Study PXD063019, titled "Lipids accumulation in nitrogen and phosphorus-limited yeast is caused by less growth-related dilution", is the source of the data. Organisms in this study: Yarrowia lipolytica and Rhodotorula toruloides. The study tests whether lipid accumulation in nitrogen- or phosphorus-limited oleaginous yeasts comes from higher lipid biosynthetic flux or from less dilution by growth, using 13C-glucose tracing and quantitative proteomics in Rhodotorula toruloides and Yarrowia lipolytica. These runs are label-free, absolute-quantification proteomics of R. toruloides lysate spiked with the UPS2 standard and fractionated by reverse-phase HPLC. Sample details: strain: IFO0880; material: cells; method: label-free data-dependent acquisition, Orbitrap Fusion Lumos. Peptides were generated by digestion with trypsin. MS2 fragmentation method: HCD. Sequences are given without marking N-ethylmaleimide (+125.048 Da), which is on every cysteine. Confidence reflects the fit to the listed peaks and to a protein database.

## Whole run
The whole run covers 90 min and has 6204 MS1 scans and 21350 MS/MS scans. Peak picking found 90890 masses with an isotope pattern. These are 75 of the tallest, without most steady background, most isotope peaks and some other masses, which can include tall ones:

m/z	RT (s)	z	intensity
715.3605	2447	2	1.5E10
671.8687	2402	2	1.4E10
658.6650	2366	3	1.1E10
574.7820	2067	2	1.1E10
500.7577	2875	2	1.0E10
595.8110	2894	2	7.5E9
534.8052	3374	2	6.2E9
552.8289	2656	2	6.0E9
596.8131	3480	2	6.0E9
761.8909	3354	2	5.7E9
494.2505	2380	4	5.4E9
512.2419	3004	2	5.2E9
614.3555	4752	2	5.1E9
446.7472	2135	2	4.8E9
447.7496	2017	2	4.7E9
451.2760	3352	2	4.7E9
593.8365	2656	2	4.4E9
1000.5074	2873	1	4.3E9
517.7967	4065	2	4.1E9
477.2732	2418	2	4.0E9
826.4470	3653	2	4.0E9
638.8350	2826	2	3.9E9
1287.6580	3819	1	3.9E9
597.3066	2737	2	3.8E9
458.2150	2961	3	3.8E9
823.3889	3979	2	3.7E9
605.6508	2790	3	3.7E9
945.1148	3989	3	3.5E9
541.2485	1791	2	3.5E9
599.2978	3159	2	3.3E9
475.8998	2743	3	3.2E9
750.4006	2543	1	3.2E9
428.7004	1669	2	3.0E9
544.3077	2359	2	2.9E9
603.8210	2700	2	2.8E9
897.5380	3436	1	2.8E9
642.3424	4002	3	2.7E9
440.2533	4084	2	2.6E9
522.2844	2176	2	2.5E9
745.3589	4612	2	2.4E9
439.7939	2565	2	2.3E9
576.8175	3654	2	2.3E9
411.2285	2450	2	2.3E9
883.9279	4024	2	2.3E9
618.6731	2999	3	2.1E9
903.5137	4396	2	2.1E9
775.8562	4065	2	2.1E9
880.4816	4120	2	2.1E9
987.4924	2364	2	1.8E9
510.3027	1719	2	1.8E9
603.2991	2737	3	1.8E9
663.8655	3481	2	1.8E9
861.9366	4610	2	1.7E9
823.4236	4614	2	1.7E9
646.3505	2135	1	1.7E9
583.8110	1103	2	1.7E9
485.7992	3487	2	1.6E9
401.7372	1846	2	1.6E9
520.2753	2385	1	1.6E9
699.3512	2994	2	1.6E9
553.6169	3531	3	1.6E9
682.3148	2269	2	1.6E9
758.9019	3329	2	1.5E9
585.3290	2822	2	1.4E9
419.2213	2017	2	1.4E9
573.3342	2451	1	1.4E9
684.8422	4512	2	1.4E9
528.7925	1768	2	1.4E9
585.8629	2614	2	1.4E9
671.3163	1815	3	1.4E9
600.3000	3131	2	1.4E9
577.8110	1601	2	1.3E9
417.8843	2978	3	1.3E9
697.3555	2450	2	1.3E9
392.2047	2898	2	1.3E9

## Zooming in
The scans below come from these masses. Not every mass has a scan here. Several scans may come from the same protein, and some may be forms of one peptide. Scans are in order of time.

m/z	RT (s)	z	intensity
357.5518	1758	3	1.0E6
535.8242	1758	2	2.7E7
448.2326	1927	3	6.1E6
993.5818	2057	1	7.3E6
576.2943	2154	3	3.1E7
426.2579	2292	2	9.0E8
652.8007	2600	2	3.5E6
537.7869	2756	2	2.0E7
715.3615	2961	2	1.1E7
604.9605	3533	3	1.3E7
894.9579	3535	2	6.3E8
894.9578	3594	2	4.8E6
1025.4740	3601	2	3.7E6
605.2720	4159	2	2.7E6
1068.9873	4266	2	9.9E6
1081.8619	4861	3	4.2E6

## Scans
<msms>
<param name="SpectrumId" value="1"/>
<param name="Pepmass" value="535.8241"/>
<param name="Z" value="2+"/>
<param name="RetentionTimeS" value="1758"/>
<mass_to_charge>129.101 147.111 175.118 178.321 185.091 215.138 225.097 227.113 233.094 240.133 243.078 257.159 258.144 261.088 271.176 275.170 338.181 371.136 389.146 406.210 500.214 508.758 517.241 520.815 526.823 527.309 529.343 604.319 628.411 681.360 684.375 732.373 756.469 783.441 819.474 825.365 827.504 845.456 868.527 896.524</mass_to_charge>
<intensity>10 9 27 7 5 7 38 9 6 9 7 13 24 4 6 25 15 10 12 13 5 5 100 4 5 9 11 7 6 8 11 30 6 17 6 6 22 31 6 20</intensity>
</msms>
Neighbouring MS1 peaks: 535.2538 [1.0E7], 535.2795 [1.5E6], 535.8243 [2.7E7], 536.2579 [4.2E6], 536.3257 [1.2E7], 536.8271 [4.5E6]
Leading candidate: SRAQVAAVLR - 99%
Source protein: Phospho-2-dehydro-3-deoxyheptonate aldolase (RHTO0S_19e00166g, A0A061BNH9)
Annotation: 175.12 (y_1), 529.34 (y_5), 628.41 (y_6), 756.47 (y_7), 827.50 (y_8), 684.38 (b_7), 783.44 (b_8), 896.52 (b_9), 271.18 (y_2-17), 227.11 (b_2-17), 868.53 (a_9), 527.31 (precursor-17^2+)

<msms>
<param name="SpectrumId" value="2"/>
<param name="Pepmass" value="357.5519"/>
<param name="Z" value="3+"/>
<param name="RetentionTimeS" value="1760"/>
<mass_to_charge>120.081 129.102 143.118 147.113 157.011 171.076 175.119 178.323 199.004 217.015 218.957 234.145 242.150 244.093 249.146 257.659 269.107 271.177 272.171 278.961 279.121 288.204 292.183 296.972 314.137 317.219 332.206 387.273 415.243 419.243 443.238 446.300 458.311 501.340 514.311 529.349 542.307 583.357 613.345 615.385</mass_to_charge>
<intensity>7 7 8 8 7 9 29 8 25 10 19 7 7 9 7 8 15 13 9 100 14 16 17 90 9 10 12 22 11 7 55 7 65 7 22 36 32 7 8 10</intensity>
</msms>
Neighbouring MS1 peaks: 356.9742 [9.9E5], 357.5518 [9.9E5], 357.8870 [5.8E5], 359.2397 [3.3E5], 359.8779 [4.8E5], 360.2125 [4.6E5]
Leading candidate: SRAQVAAVLR - 99%
Source protein: Phospho-2-dehydro-3-deoxyheptonate aldolase (RHTO0S_19e00166g, A0A061BNH9)
Annotation: 175.12 (y_1), 288.20 (y_2), 387.27 (y_3), 458.31 (y_4), 529.35 (y_5), 443.24 (b_4), 542.31 (b_5), 613.35 (b_6), 271.18 (y_2-17), 415.24 (a_4), 514.31 (a_5), 242.15 (VAA internal)

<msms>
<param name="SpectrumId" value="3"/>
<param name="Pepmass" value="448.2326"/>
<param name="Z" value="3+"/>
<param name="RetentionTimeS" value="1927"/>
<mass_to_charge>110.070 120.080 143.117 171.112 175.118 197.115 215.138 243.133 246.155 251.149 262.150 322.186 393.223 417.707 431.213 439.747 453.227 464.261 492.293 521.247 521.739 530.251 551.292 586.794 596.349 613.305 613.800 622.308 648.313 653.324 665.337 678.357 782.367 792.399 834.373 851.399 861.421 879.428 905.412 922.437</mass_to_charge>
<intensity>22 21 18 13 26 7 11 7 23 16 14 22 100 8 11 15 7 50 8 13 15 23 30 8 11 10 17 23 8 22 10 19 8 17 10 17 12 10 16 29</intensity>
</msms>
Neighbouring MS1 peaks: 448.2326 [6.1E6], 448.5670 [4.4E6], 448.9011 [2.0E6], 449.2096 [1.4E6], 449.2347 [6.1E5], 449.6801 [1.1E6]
Leading candidate: VALHAGENSAFAR - 99%
Source protein: BY PROTMAP: gi|647403442|emb|CDR49556.1| RHTO0S28e00342g1_1 [Rhodosporidium toruloides] (FGENESH: predicted gene_5.247, A0A0K3CI09)
Annotation: 175.12 (y_1), 246.16 (y_2), 393.22 (y_3), 197.12 (y_3^2+), 464.26 (y_4), 551.29 (y_5), 665.34 (y_6), 851.40 (y_8), 922.44 (y_9), 530.25 (y_10^2+), 586.79 (y_11^2+), 622.31 (y_12^2+), 171.11 (b_2), 492.29 (b_5), 678.36 (b_7), 792.40 (b_8), 879.43 (b_9), 648.31 (y_6-17), 834.37 (y_8-17), 905.41 (y_9-17), 521.25 (y_10-18^2+), 521.74 (y_10-17^2+), 613.31 (y_12-18^2+), 613.80 (y_12-17^2+), 861.42 (b_9-18), 431.21 (b_9-18^2+), 143.12 (a_2), 251.15 (LH internal), 322.19 (ALH internal), 110.07 (imm. H), 120.08 (imm. F)

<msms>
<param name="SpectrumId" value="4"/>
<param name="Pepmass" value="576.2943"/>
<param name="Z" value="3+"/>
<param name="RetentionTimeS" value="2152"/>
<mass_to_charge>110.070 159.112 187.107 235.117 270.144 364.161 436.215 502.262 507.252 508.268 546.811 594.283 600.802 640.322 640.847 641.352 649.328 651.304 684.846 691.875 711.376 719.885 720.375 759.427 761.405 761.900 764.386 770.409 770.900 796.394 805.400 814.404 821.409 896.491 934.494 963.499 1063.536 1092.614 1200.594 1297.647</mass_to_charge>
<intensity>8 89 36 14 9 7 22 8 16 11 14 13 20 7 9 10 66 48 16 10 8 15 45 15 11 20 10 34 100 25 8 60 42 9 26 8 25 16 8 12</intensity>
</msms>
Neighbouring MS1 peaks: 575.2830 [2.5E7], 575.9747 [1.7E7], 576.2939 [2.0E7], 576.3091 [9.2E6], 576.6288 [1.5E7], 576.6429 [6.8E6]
Leading candidate: VSTAAPHEIGLGSASSSR - 99%
Source protein: BY PROTMAP: gi|647403442|emb|CDR49556.1| RHTO0S28e00342g1_1 [Rhodosporidium toruloides] (FGENESH: predicted gene_5.247, A0A0K3CI09)
Annotation: 436.22 (y_4), 507.25 (y_5), 594.28 (y_6), 651.30 (y_7), 764.39 (y_8), 821.41 (y_9), 934.49 (y_10), 1063.54 (y_11), 1200.59 (y_12), 600.80 (y_12^2+), 1297.65 (y_13), 649.33 (y_13^2+), 684.85 (y_14^2+), 814.40 (y_17^2+), 187.11 (b_2), 640.32 (y_13-18^2+), 805.40 (y_17-18^2+), 270.14 (b_3-18), 159.11 (a_2), 235.12 (PH internal), 364.16 (PHE internal), 110.07 (imm. H)

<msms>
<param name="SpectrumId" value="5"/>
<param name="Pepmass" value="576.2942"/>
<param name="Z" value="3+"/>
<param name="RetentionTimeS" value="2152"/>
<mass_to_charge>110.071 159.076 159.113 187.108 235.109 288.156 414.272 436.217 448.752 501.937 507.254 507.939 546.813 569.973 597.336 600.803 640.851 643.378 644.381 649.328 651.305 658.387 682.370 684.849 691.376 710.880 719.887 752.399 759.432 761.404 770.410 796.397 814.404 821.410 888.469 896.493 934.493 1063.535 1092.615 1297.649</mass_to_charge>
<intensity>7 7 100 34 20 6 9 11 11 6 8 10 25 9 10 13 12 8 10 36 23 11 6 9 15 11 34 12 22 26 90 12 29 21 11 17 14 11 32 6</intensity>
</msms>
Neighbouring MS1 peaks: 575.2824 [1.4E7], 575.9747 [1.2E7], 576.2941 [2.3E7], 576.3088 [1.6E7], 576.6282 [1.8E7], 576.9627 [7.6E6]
Same precursor as scan 4 and at about the same time. Recurring here: scan 4's y_9, y_10, y_11, y_12^2+, y_13, y_13^2+, y_14^2+ and y_17^2+.
Leading candidate: VSTAAPHEIGLGSASSSR - 99%
Source protein: BY PROTMAP: gi|647403442|emb|CDR49556.1| RHTO0S28e00342g1_1 [Rhodosporidium toruloides] (FGENESH: predicted gene_5.247, A0A0K3CI09)
Annotation: 436.22 (y_4), 507.25 (y_5), 651.31 (y_7), 821.41 (y_9), 934.49 (y_10), 1063.54 (y_11), 600.80 (y_12^2+), 1297.65 (y_13), 649.33 (y_13^2+), 684.85 (y_14^2+), 814.40 (y_17^2+), 187.11 (b_2), 288.16 (b_3), 159.11 (a_2), 159.08 (SA internal), 110.07 (imm. H)

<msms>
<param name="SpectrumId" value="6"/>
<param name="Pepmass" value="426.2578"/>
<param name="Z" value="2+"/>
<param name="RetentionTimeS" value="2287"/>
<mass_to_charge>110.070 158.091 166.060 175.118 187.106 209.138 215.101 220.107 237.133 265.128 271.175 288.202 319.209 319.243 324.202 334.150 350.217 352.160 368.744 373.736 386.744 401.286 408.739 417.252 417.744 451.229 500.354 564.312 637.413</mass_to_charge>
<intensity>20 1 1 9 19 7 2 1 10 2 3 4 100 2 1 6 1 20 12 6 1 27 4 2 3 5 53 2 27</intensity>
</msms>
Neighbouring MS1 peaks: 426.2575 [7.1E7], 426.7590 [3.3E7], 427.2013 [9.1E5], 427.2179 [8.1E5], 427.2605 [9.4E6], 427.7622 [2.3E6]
Leading candidate: DVHVILR - 99%
Source protein: Phospho-2-dehydro-3-deoxyheptonate aldolase (RHTO0S_19e00166g, A0A061BNH9)
Annotation: 175.12 (y_1), 288.20 (y_2), 401.29 (y_3), 500.35 (y_4), 637.41 (y_5), 319.21 (y_5^2+), 368.74 (y_6^2+), 215.10 (b_2), 352.16 (b_3), 451.23 (b_4), 564.31 (b_5), 158.09 (y_1-17), 271.18 (y_2-17), 334.15 (b_3-18), 187.11 (a_2), 417.25 (precursor-18^2+), 417.74 (precursor-17^2+), 209.14 (VH-28 internal), 237.13 (VH internal), 350.22 (HVI internal), 110.07 (imm. H)

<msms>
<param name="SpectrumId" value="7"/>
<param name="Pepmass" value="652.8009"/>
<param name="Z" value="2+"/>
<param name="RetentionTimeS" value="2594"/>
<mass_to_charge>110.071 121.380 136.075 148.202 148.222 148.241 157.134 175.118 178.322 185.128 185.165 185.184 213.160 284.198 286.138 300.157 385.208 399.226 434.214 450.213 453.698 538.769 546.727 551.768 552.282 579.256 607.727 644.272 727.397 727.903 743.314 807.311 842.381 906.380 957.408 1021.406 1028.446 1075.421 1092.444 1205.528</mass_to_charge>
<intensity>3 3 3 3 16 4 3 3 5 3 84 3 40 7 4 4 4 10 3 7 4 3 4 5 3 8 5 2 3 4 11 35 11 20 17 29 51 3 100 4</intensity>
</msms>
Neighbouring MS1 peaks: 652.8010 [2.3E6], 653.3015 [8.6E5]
Leading candidate: VIADVCEQM[Oxidation]R - 99%
Source protein: Phospho-2-dehydro-3-deoxyheptonate aldolase (RHTO0S_19e00166g, A0A061BNH9)
Annotation: 175.12 (y_1), 450.21 (y_3), 579.26 (y_4), 807.31 (y_5), 906.38 (y_6), 453.70 (y_6^2+), 1021.41 (y_7), 1092.44 (y_8), 546.73 (y_8^2+), 1205.53 (y_9), 213.16 (b_2), 284.20 (b_3), 399.23 (b_4), 743.31 (y_5-64), 842.38 (y_6-64), 957.41 (y_7-64), 1028.45 (y_8-64), 1075.42 (y_8-17), 185.17 (a_2), 157.13 (IA-28 internal), 185.13 (IA internal), 286.14 (ADV internal), 300.16 (IAD internal)

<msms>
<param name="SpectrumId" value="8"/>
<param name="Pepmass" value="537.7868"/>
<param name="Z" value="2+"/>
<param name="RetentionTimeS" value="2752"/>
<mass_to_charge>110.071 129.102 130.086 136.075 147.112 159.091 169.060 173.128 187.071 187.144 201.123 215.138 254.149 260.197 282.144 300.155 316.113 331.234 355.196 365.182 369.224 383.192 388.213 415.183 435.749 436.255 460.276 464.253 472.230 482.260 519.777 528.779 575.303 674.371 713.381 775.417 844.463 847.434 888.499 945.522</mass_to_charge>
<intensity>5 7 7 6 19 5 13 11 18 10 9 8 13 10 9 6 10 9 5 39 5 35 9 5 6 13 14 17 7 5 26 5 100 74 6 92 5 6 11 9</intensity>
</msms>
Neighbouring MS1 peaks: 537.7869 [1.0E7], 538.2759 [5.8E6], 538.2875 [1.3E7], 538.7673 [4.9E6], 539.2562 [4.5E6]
Leading candidate: EGLTVDEAIK - 99%
Source protein: BY PROTMAP: gi|647400664|emb|CDR46331.1| RHTO0S12e03180g1_1 [Rhodosporidium toruloides] (FGENESH: predicted gene_14.133, A0A0K3CPV3)
Annotation: 147.11 (y_1), 260.20 (y_2), 331.23 (y_3), 460.28 (y_4), 575.30 (y_5), 674.37 (y_6), 775.42 (y_7), 388.21 (y_7^2+), 888.50 (y_8), 945.52 (y_9), 187.07 (b_2), 300.16 (b_3), 129.10 (y_1-18), 130.09 (y_1-17), 435.75 (y_8-18^2+), 169.06 (b_2-18), 282.14 (b_3-18), 383.19 (b_4-18), 482.26 (b_5-18), 528.78 (precursor-18^2+), 173.13 (TV-28 internal), 187.14 (LT-28 internal), 201.12 (TV internal), 215.14 (LT internal), 316.11 (DEA internal), 415.18 (VDEA internal)

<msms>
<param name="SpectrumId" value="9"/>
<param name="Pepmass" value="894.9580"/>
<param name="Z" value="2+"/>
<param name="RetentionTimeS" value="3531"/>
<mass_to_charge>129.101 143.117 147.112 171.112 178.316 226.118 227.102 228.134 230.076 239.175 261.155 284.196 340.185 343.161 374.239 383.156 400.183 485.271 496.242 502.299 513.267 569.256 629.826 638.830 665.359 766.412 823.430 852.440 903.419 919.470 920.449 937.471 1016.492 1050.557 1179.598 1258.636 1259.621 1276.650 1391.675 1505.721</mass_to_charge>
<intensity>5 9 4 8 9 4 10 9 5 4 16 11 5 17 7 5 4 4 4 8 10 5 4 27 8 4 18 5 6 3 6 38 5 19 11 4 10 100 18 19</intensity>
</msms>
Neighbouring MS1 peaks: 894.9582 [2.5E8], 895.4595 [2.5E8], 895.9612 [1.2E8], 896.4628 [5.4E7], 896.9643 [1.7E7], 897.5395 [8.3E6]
Leading candidate: GLINDPEINGTYQINK - 99%
Source protein: Phospho-2-dehydro-3-deoxyheptonate aldolase (RHTO0S_19e00166g, A0A061BNH9)
Annotation: 147.11 (y_1), 261.16 (y_2), 374.24 (y_3), 502.30 (y_4), 665.36 (y_5), 766.41 (y_6), 823.43 (y_7), 937.47 (y_8), 1050.56 (y_9), 1179.60 (y_10), 1276.65 (y_11), 638.83 (y_11^2+), 1391.68 (y_12), 1505.72 (y_13), 171.11 (b_2), 284.20 (b_3), 513.27 (b_5), 852.44 (b_8), 129.10 (y_1-18), 485.27 (y_4-17), 919.47 (y_8-18), 920.45 (y_8-17), 1258.64 (y_11-18), 1259.62 (y_11-17), 629.83 (y_11-18^2+), 496.24 (b_5-17), 143.12 (a_2), 227.10 (PE internal), 228.13 (IN internal), 230.08 (ND internal), 340.19 (PEI internal), 343.16 (IND internal)

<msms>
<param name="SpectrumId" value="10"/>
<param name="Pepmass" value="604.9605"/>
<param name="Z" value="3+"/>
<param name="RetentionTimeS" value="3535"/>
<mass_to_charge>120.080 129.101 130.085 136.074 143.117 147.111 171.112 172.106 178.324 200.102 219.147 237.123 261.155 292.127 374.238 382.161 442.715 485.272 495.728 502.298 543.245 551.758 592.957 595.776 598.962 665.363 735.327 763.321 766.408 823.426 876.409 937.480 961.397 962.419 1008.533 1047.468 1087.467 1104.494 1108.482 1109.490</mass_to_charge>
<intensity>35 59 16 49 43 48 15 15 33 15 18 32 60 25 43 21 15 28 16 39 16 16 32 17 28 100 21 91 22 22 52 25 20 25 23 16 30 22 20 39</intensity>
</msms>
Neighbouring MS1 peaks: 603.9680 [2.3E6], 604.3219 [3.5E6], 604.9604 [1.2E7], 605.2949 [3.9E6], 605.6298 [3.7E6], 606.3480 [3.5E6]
Relative to scan 9, the neutral mass is about 23.96 Da heavier. Shared peaks include scan 9's y_1, y_2, y_3, y_4, y_5, y_6, y_7 and y_8. Shifted by that mass: scan 9's b_8 to 876.41.
Leading candidate: GLINDPEINGTYQINK and an aluminium ion in place of three protons (+23.958 Da), position not fixed by the fragments - 90%
Source protein: Phospho-2-dehydro-3-deoxyheptonate aldolase (RHTO0S_19e00166g, A0A061BNH9)
Annotation: 147.11 (y_1), 261.16 (y_2), 374.24 (y_3), 502.30 (y_4), 665.36 (y_5), 766.41 (y_6), 823.43 (y_7), 937.48 (y_8), 171.11 (b_2), 763.32 (b_7), 876.41 (b_8), 1047.47 (b_10), 129.10 (y_1-18), 130.09 (y_1-17), 485.27 (y_4-17), 143.12 (a_2), 735.33 (a_7), 598.96 (precursor-18^3+), 292.13 (YQ internal), 136.07 (imm. Y)

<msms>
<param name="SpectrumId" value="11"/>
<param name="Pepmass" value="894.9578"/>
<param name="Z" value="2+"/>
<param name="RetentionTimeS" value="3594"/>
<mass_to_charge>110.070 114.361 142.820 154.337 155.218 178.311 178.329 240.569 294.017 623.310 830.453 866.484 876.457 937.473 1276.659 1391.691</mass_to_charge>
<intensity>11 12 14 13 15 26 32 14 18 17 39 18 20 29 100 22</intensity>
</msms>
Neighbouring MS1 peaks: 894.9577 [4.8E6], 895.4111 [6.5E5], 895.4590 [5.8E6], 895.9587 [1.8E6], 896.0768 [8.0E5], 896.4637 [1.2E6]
Same precursor as scan 9. Shared peaks include scan 9's y_8, y_11 and y_12.
Leading candidate: GLINDPEINGTYQINK - 60%; another sequence or form - 40%
Source protein: Phospho-2-dehydro-3-deoxyheptonate aldolase (RHTO0S_19e00166g, A0A061BNH9), if the peptide is right
Annotation: 937.47 (y_8), 1276.66 (y_11), 1391.69 (y_12)

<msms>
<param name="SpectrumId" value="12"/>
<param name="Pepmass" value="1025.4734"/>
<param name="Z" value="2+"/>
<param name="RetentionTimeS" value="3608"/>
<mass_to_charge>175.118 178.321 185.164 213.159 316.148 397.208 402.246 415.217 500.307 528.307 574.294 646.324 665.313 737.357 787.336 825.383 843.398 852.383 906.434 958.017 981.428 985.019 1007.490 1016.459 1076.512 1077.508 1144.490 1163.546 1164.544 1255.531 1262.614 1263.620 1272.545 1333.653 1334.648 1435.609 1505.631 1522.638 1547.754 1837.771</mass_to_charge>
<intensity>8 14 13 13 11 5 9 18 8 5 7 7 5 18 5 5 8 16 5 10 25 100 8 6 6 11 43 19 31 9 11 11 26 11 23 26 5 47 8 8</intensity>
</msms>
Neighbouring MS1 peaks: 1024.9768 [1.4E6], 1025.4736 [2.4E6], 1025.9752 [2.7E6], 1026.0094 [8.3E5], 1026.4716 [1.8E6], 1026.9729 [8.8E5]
Leading candidate: VLSDISYQYEDYGDNIR - 50%; VLSDISYQYEDYGDNLR - 50%
Source protein: Phospho-2-dehydro-3-deoxyheptonate aldolase (RHTO0S_19e00166g, A0A061BNH9)
Annotation, assuming the first: 175.12 (y_1), 402.25 (y_3), 574.29 (y_5), 737.36 (y_6), 852.38 (y_7), 981.43 (y_8), 1144.49 (y_9), 1272.55 (y_10), 1435.61 (y_11), 1522.64 (y_12), 1837.77 (y_15), 213.16 (b_2), 415.22 (b_4), 528.31 (b_5), 1255.53 (y_10-17), 397.21 (b_4-18), 185.16 (a_2), 500.31 (a_5), 1016.46 (precursor-18^2+), 316.15 (LSD internal)

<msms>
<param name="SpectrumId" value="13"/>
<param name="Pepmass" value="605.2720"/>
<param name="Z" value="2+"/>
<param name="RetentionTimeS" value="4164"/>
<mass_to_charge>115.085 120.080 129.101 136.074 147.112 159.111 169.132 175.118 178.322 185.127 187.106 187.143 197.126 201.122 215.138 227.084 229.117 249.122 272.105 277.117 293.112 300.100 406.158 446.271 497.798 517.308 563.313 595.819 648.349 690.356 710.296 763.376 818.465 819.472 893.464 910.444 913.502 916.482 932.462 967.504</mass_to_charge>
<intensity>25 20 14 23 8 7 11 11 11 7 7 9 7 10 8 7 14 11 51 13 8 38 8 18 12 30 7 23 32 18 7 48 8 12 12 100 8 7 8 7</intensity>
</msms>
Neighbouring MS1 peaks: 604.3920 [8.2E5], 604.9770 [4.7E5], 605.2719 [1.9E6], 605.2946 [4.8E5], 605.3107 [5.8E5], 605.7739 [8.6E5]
Leading candidate: ACFDMASLAR - 99%
Source protein: Conserved oligomeric Golgi complex subunit 5 (FGENESH: predicted gene_11.326, A0A0K3CJW8)
Annotation: 175.12 (y_1), 446.27 (y_4), 517.31 (y_5), 648.35 (y_6), 763.38 (y_7), 910.44 (y_8), 300.10 (b_2), 272.11 (a_2), 185.13 (LA internal), 201.12 (SL internal), 120.08 (imm. F)

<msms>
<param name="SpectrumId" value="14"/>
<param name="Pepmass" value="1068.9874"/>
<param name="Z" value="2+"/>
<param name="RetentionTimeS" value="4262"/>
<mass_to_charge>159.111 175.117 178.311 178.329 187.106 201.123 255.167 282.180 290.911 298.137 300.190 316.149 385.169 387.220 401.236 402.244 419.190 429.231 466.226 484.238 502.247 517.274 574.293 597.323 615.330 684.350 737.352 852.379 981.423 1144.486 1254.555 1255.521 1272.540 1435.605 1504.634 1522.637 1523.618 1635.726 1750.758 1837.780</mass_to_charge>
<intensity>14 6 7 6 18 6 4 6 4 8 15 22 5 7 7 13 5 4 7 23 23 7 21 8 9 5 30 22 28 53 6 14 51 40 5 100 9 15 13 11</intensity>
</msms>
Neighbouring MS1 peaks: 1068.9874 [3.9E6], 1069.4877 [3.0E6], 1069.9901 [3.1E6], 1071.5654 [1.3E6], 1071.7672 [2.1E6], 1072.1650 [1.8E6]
Leading candidate: SVLSDISYQYEDYGDNIR - 50%; SVLSDISYQYEDYGDNLR - 50%
Source protein: Phospho-2-dehydro-3-deoxyheptonate aldolase (RHTO0S_19e00166g, A0A061BNH9)
Annotation, assuming the first: 175.12 (y_1), 402.24 (y_3), 517.27 (y_4), 574.29 (y_5), 737.35 (y_6), 852.38 (y_7), 981.42 (y_8), 1144.49 (y_9), 1272.54 (y_10), 1435.61 (y_11), 1522.64 (y_12), 1635.73 (y_13), 1750.76 (y_14), 1837.78 (y_15), 187.11 (b_2), 300.19 (b_3), 387.22 (b_4), 502.25 (b_5), 615.33 (b_6), 1255.52 (y_10-17), 1504.63 (y_12-18), 282.18 (b_3-18), 484.24 (b_5-18), 597.32 (b_6-18), 684.35 (b_7-18), 159.11 (a_2), 201.12 (LS internal), 298.14 (LSD-18 internal), 316.15 (LSD internal), 429.23 (LSDI internal)

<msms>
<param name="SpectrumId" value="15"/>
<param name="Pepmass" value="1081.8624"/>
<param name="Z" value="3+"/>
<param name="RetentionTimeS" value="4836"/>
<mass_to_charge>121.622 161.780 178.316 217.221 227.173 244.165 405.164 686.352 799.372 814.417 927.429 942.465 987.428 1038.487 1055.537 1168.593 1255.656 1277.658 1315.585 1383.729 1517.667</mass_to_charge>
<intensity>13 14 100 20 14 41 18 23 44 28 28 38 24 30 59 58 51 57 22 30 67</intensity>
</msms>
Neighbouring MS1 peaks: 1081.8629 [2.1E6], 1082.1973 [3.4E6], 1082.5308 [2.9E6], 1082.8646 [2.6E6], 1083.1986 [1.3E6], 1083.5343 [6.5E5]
Leading candidate: AMRDPEVQQIM[Oxidation]SDPVFQSILQQAQQDPK - 90%
Source protein: RHTO0S26e02036g1_1 (RHTO0S_26e02036g, A0A061BQW9)
Annotation: 244.17 (y_2), 686.35 (y_6), 814.42 (y_7), 942.47 (y_8), 1055.54 (y_9), 1255.66 (y_11), 1383.73 (y_12), 799.37 (b_7), 927.43 (b_8), 1168.59 (b_10), 1517.67 (b_13), 1038.49 (b_18^2+)

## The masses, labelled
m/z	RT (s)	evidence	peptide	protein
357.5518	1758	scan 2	SRAQVAAVLR	Phospho-2-dehydro-3-deoxyheptonate aldolase (A0A061BNH9)
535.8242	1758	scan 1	SRAQVAAVLR	Phospho-2-dehydro-3-deoxyheptonate aldolase (A0A061BNH9)
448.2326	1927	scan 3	VALHAGENSAFAR	BY PROTMAP: gi|647403442|emb|CDR49556.1| RHTO0S28e00342g1_1 [Rhodosporidium toruloides] (A0A0K3CI09)
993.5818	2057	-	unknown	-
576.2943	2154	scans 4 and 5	VSTAAPHEIGLGSASSSR	BY PROTMAP: gi|647403442|emb|CDR49556.1| RHTO0S28e00342g1_1 [Rhodosporidium toruloides] (A0A0K3CI09)
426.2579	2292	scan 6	DVHVILR	Phospho-2-dehydro-3-deoxyheptonate aldolase (A0A061BNH9)
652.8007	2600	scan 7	VIADVCEQM[Oxidation]R	Phospho-2-dehydro-3-deoxyheptonate aldolase (A0A061BNH9)
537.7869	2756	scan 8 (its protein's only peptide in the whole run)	EGLTVDEAIK	BY PROTMAP: gi|647400664|emb|CDR46331.1| RHTO0S12e03180g1_1 [Rhodosporidium toruloides] (A0A0K3CPV3) (rests on one peptide)
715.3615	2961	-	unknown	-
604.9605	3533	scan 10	GLINDPEINGTYQINK with an aluminium ion in place of three protons (+23.958 Da) (unlocalised)	Phospho-2-dehydro-3-deoxyheptonate aldolase (A0A061BNH9)
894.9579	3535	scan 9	GLINDPEINGTYQINK	Phospho-2-dehydro-3-deoxyheptonate aldolase (A0A061BNH9)
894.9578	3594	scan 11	GLINDPEINGTYQINK (uncertain)	Phospho-2-dehydro-3-deoxyheptonate aldolase (A0A061BNH9), if the peptide is right
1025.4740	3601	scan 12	VLSDISYQYEDYGDNIR (I or L uncertain)	Phospho-2-dehydro-3-deoxyheptonate aldolase (A0A061BNH9)
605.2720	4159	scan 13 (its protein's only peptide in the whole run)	ACFDMASLAR	Conserved oligomeric Golgi complex subunit 5 (A0A0K3CJW8) (rests on one peptide)
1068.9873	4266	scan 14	SVLSDISYQYEDYGDNIR (I or L uncertain)	Phospho-2-dehydro-3-deoxyheptonate aldolase (A0A061BNH9)
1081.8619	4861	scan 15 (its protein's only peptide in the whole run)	AMRDPEVQQIM[Oxidation]SDPVFQSILQQAQQDPK	RHTO0S26e02036g1_1 (A0A061BQW9) (rests on one peptide)

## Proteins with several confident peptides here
- Scans 1, 2, 6, 7, 9, 10, 12 and 14: 6 peptides of Phospho-2-dehydro-3-deoxyheptonate aldolase (RHTO0S_19e00166g, A0A061BNH9). These scans cover residues 5-22, 52-61, 118-133, 240-246 and 299-308 of its 371 residues. Scan 11 may belong here too.
- Scans 3, 4 and 5: 2 peptides of BY PROTMAP: gi|647403442|emb|CDR49556.1| RHTO0S28e00342g1_1 [Rhodosporidium toruloides] (FGENESH: predicted gene_5.247, A0A0K3CI09). These scans cover residues 709-721 and 1103-1120 of its 1715 residues.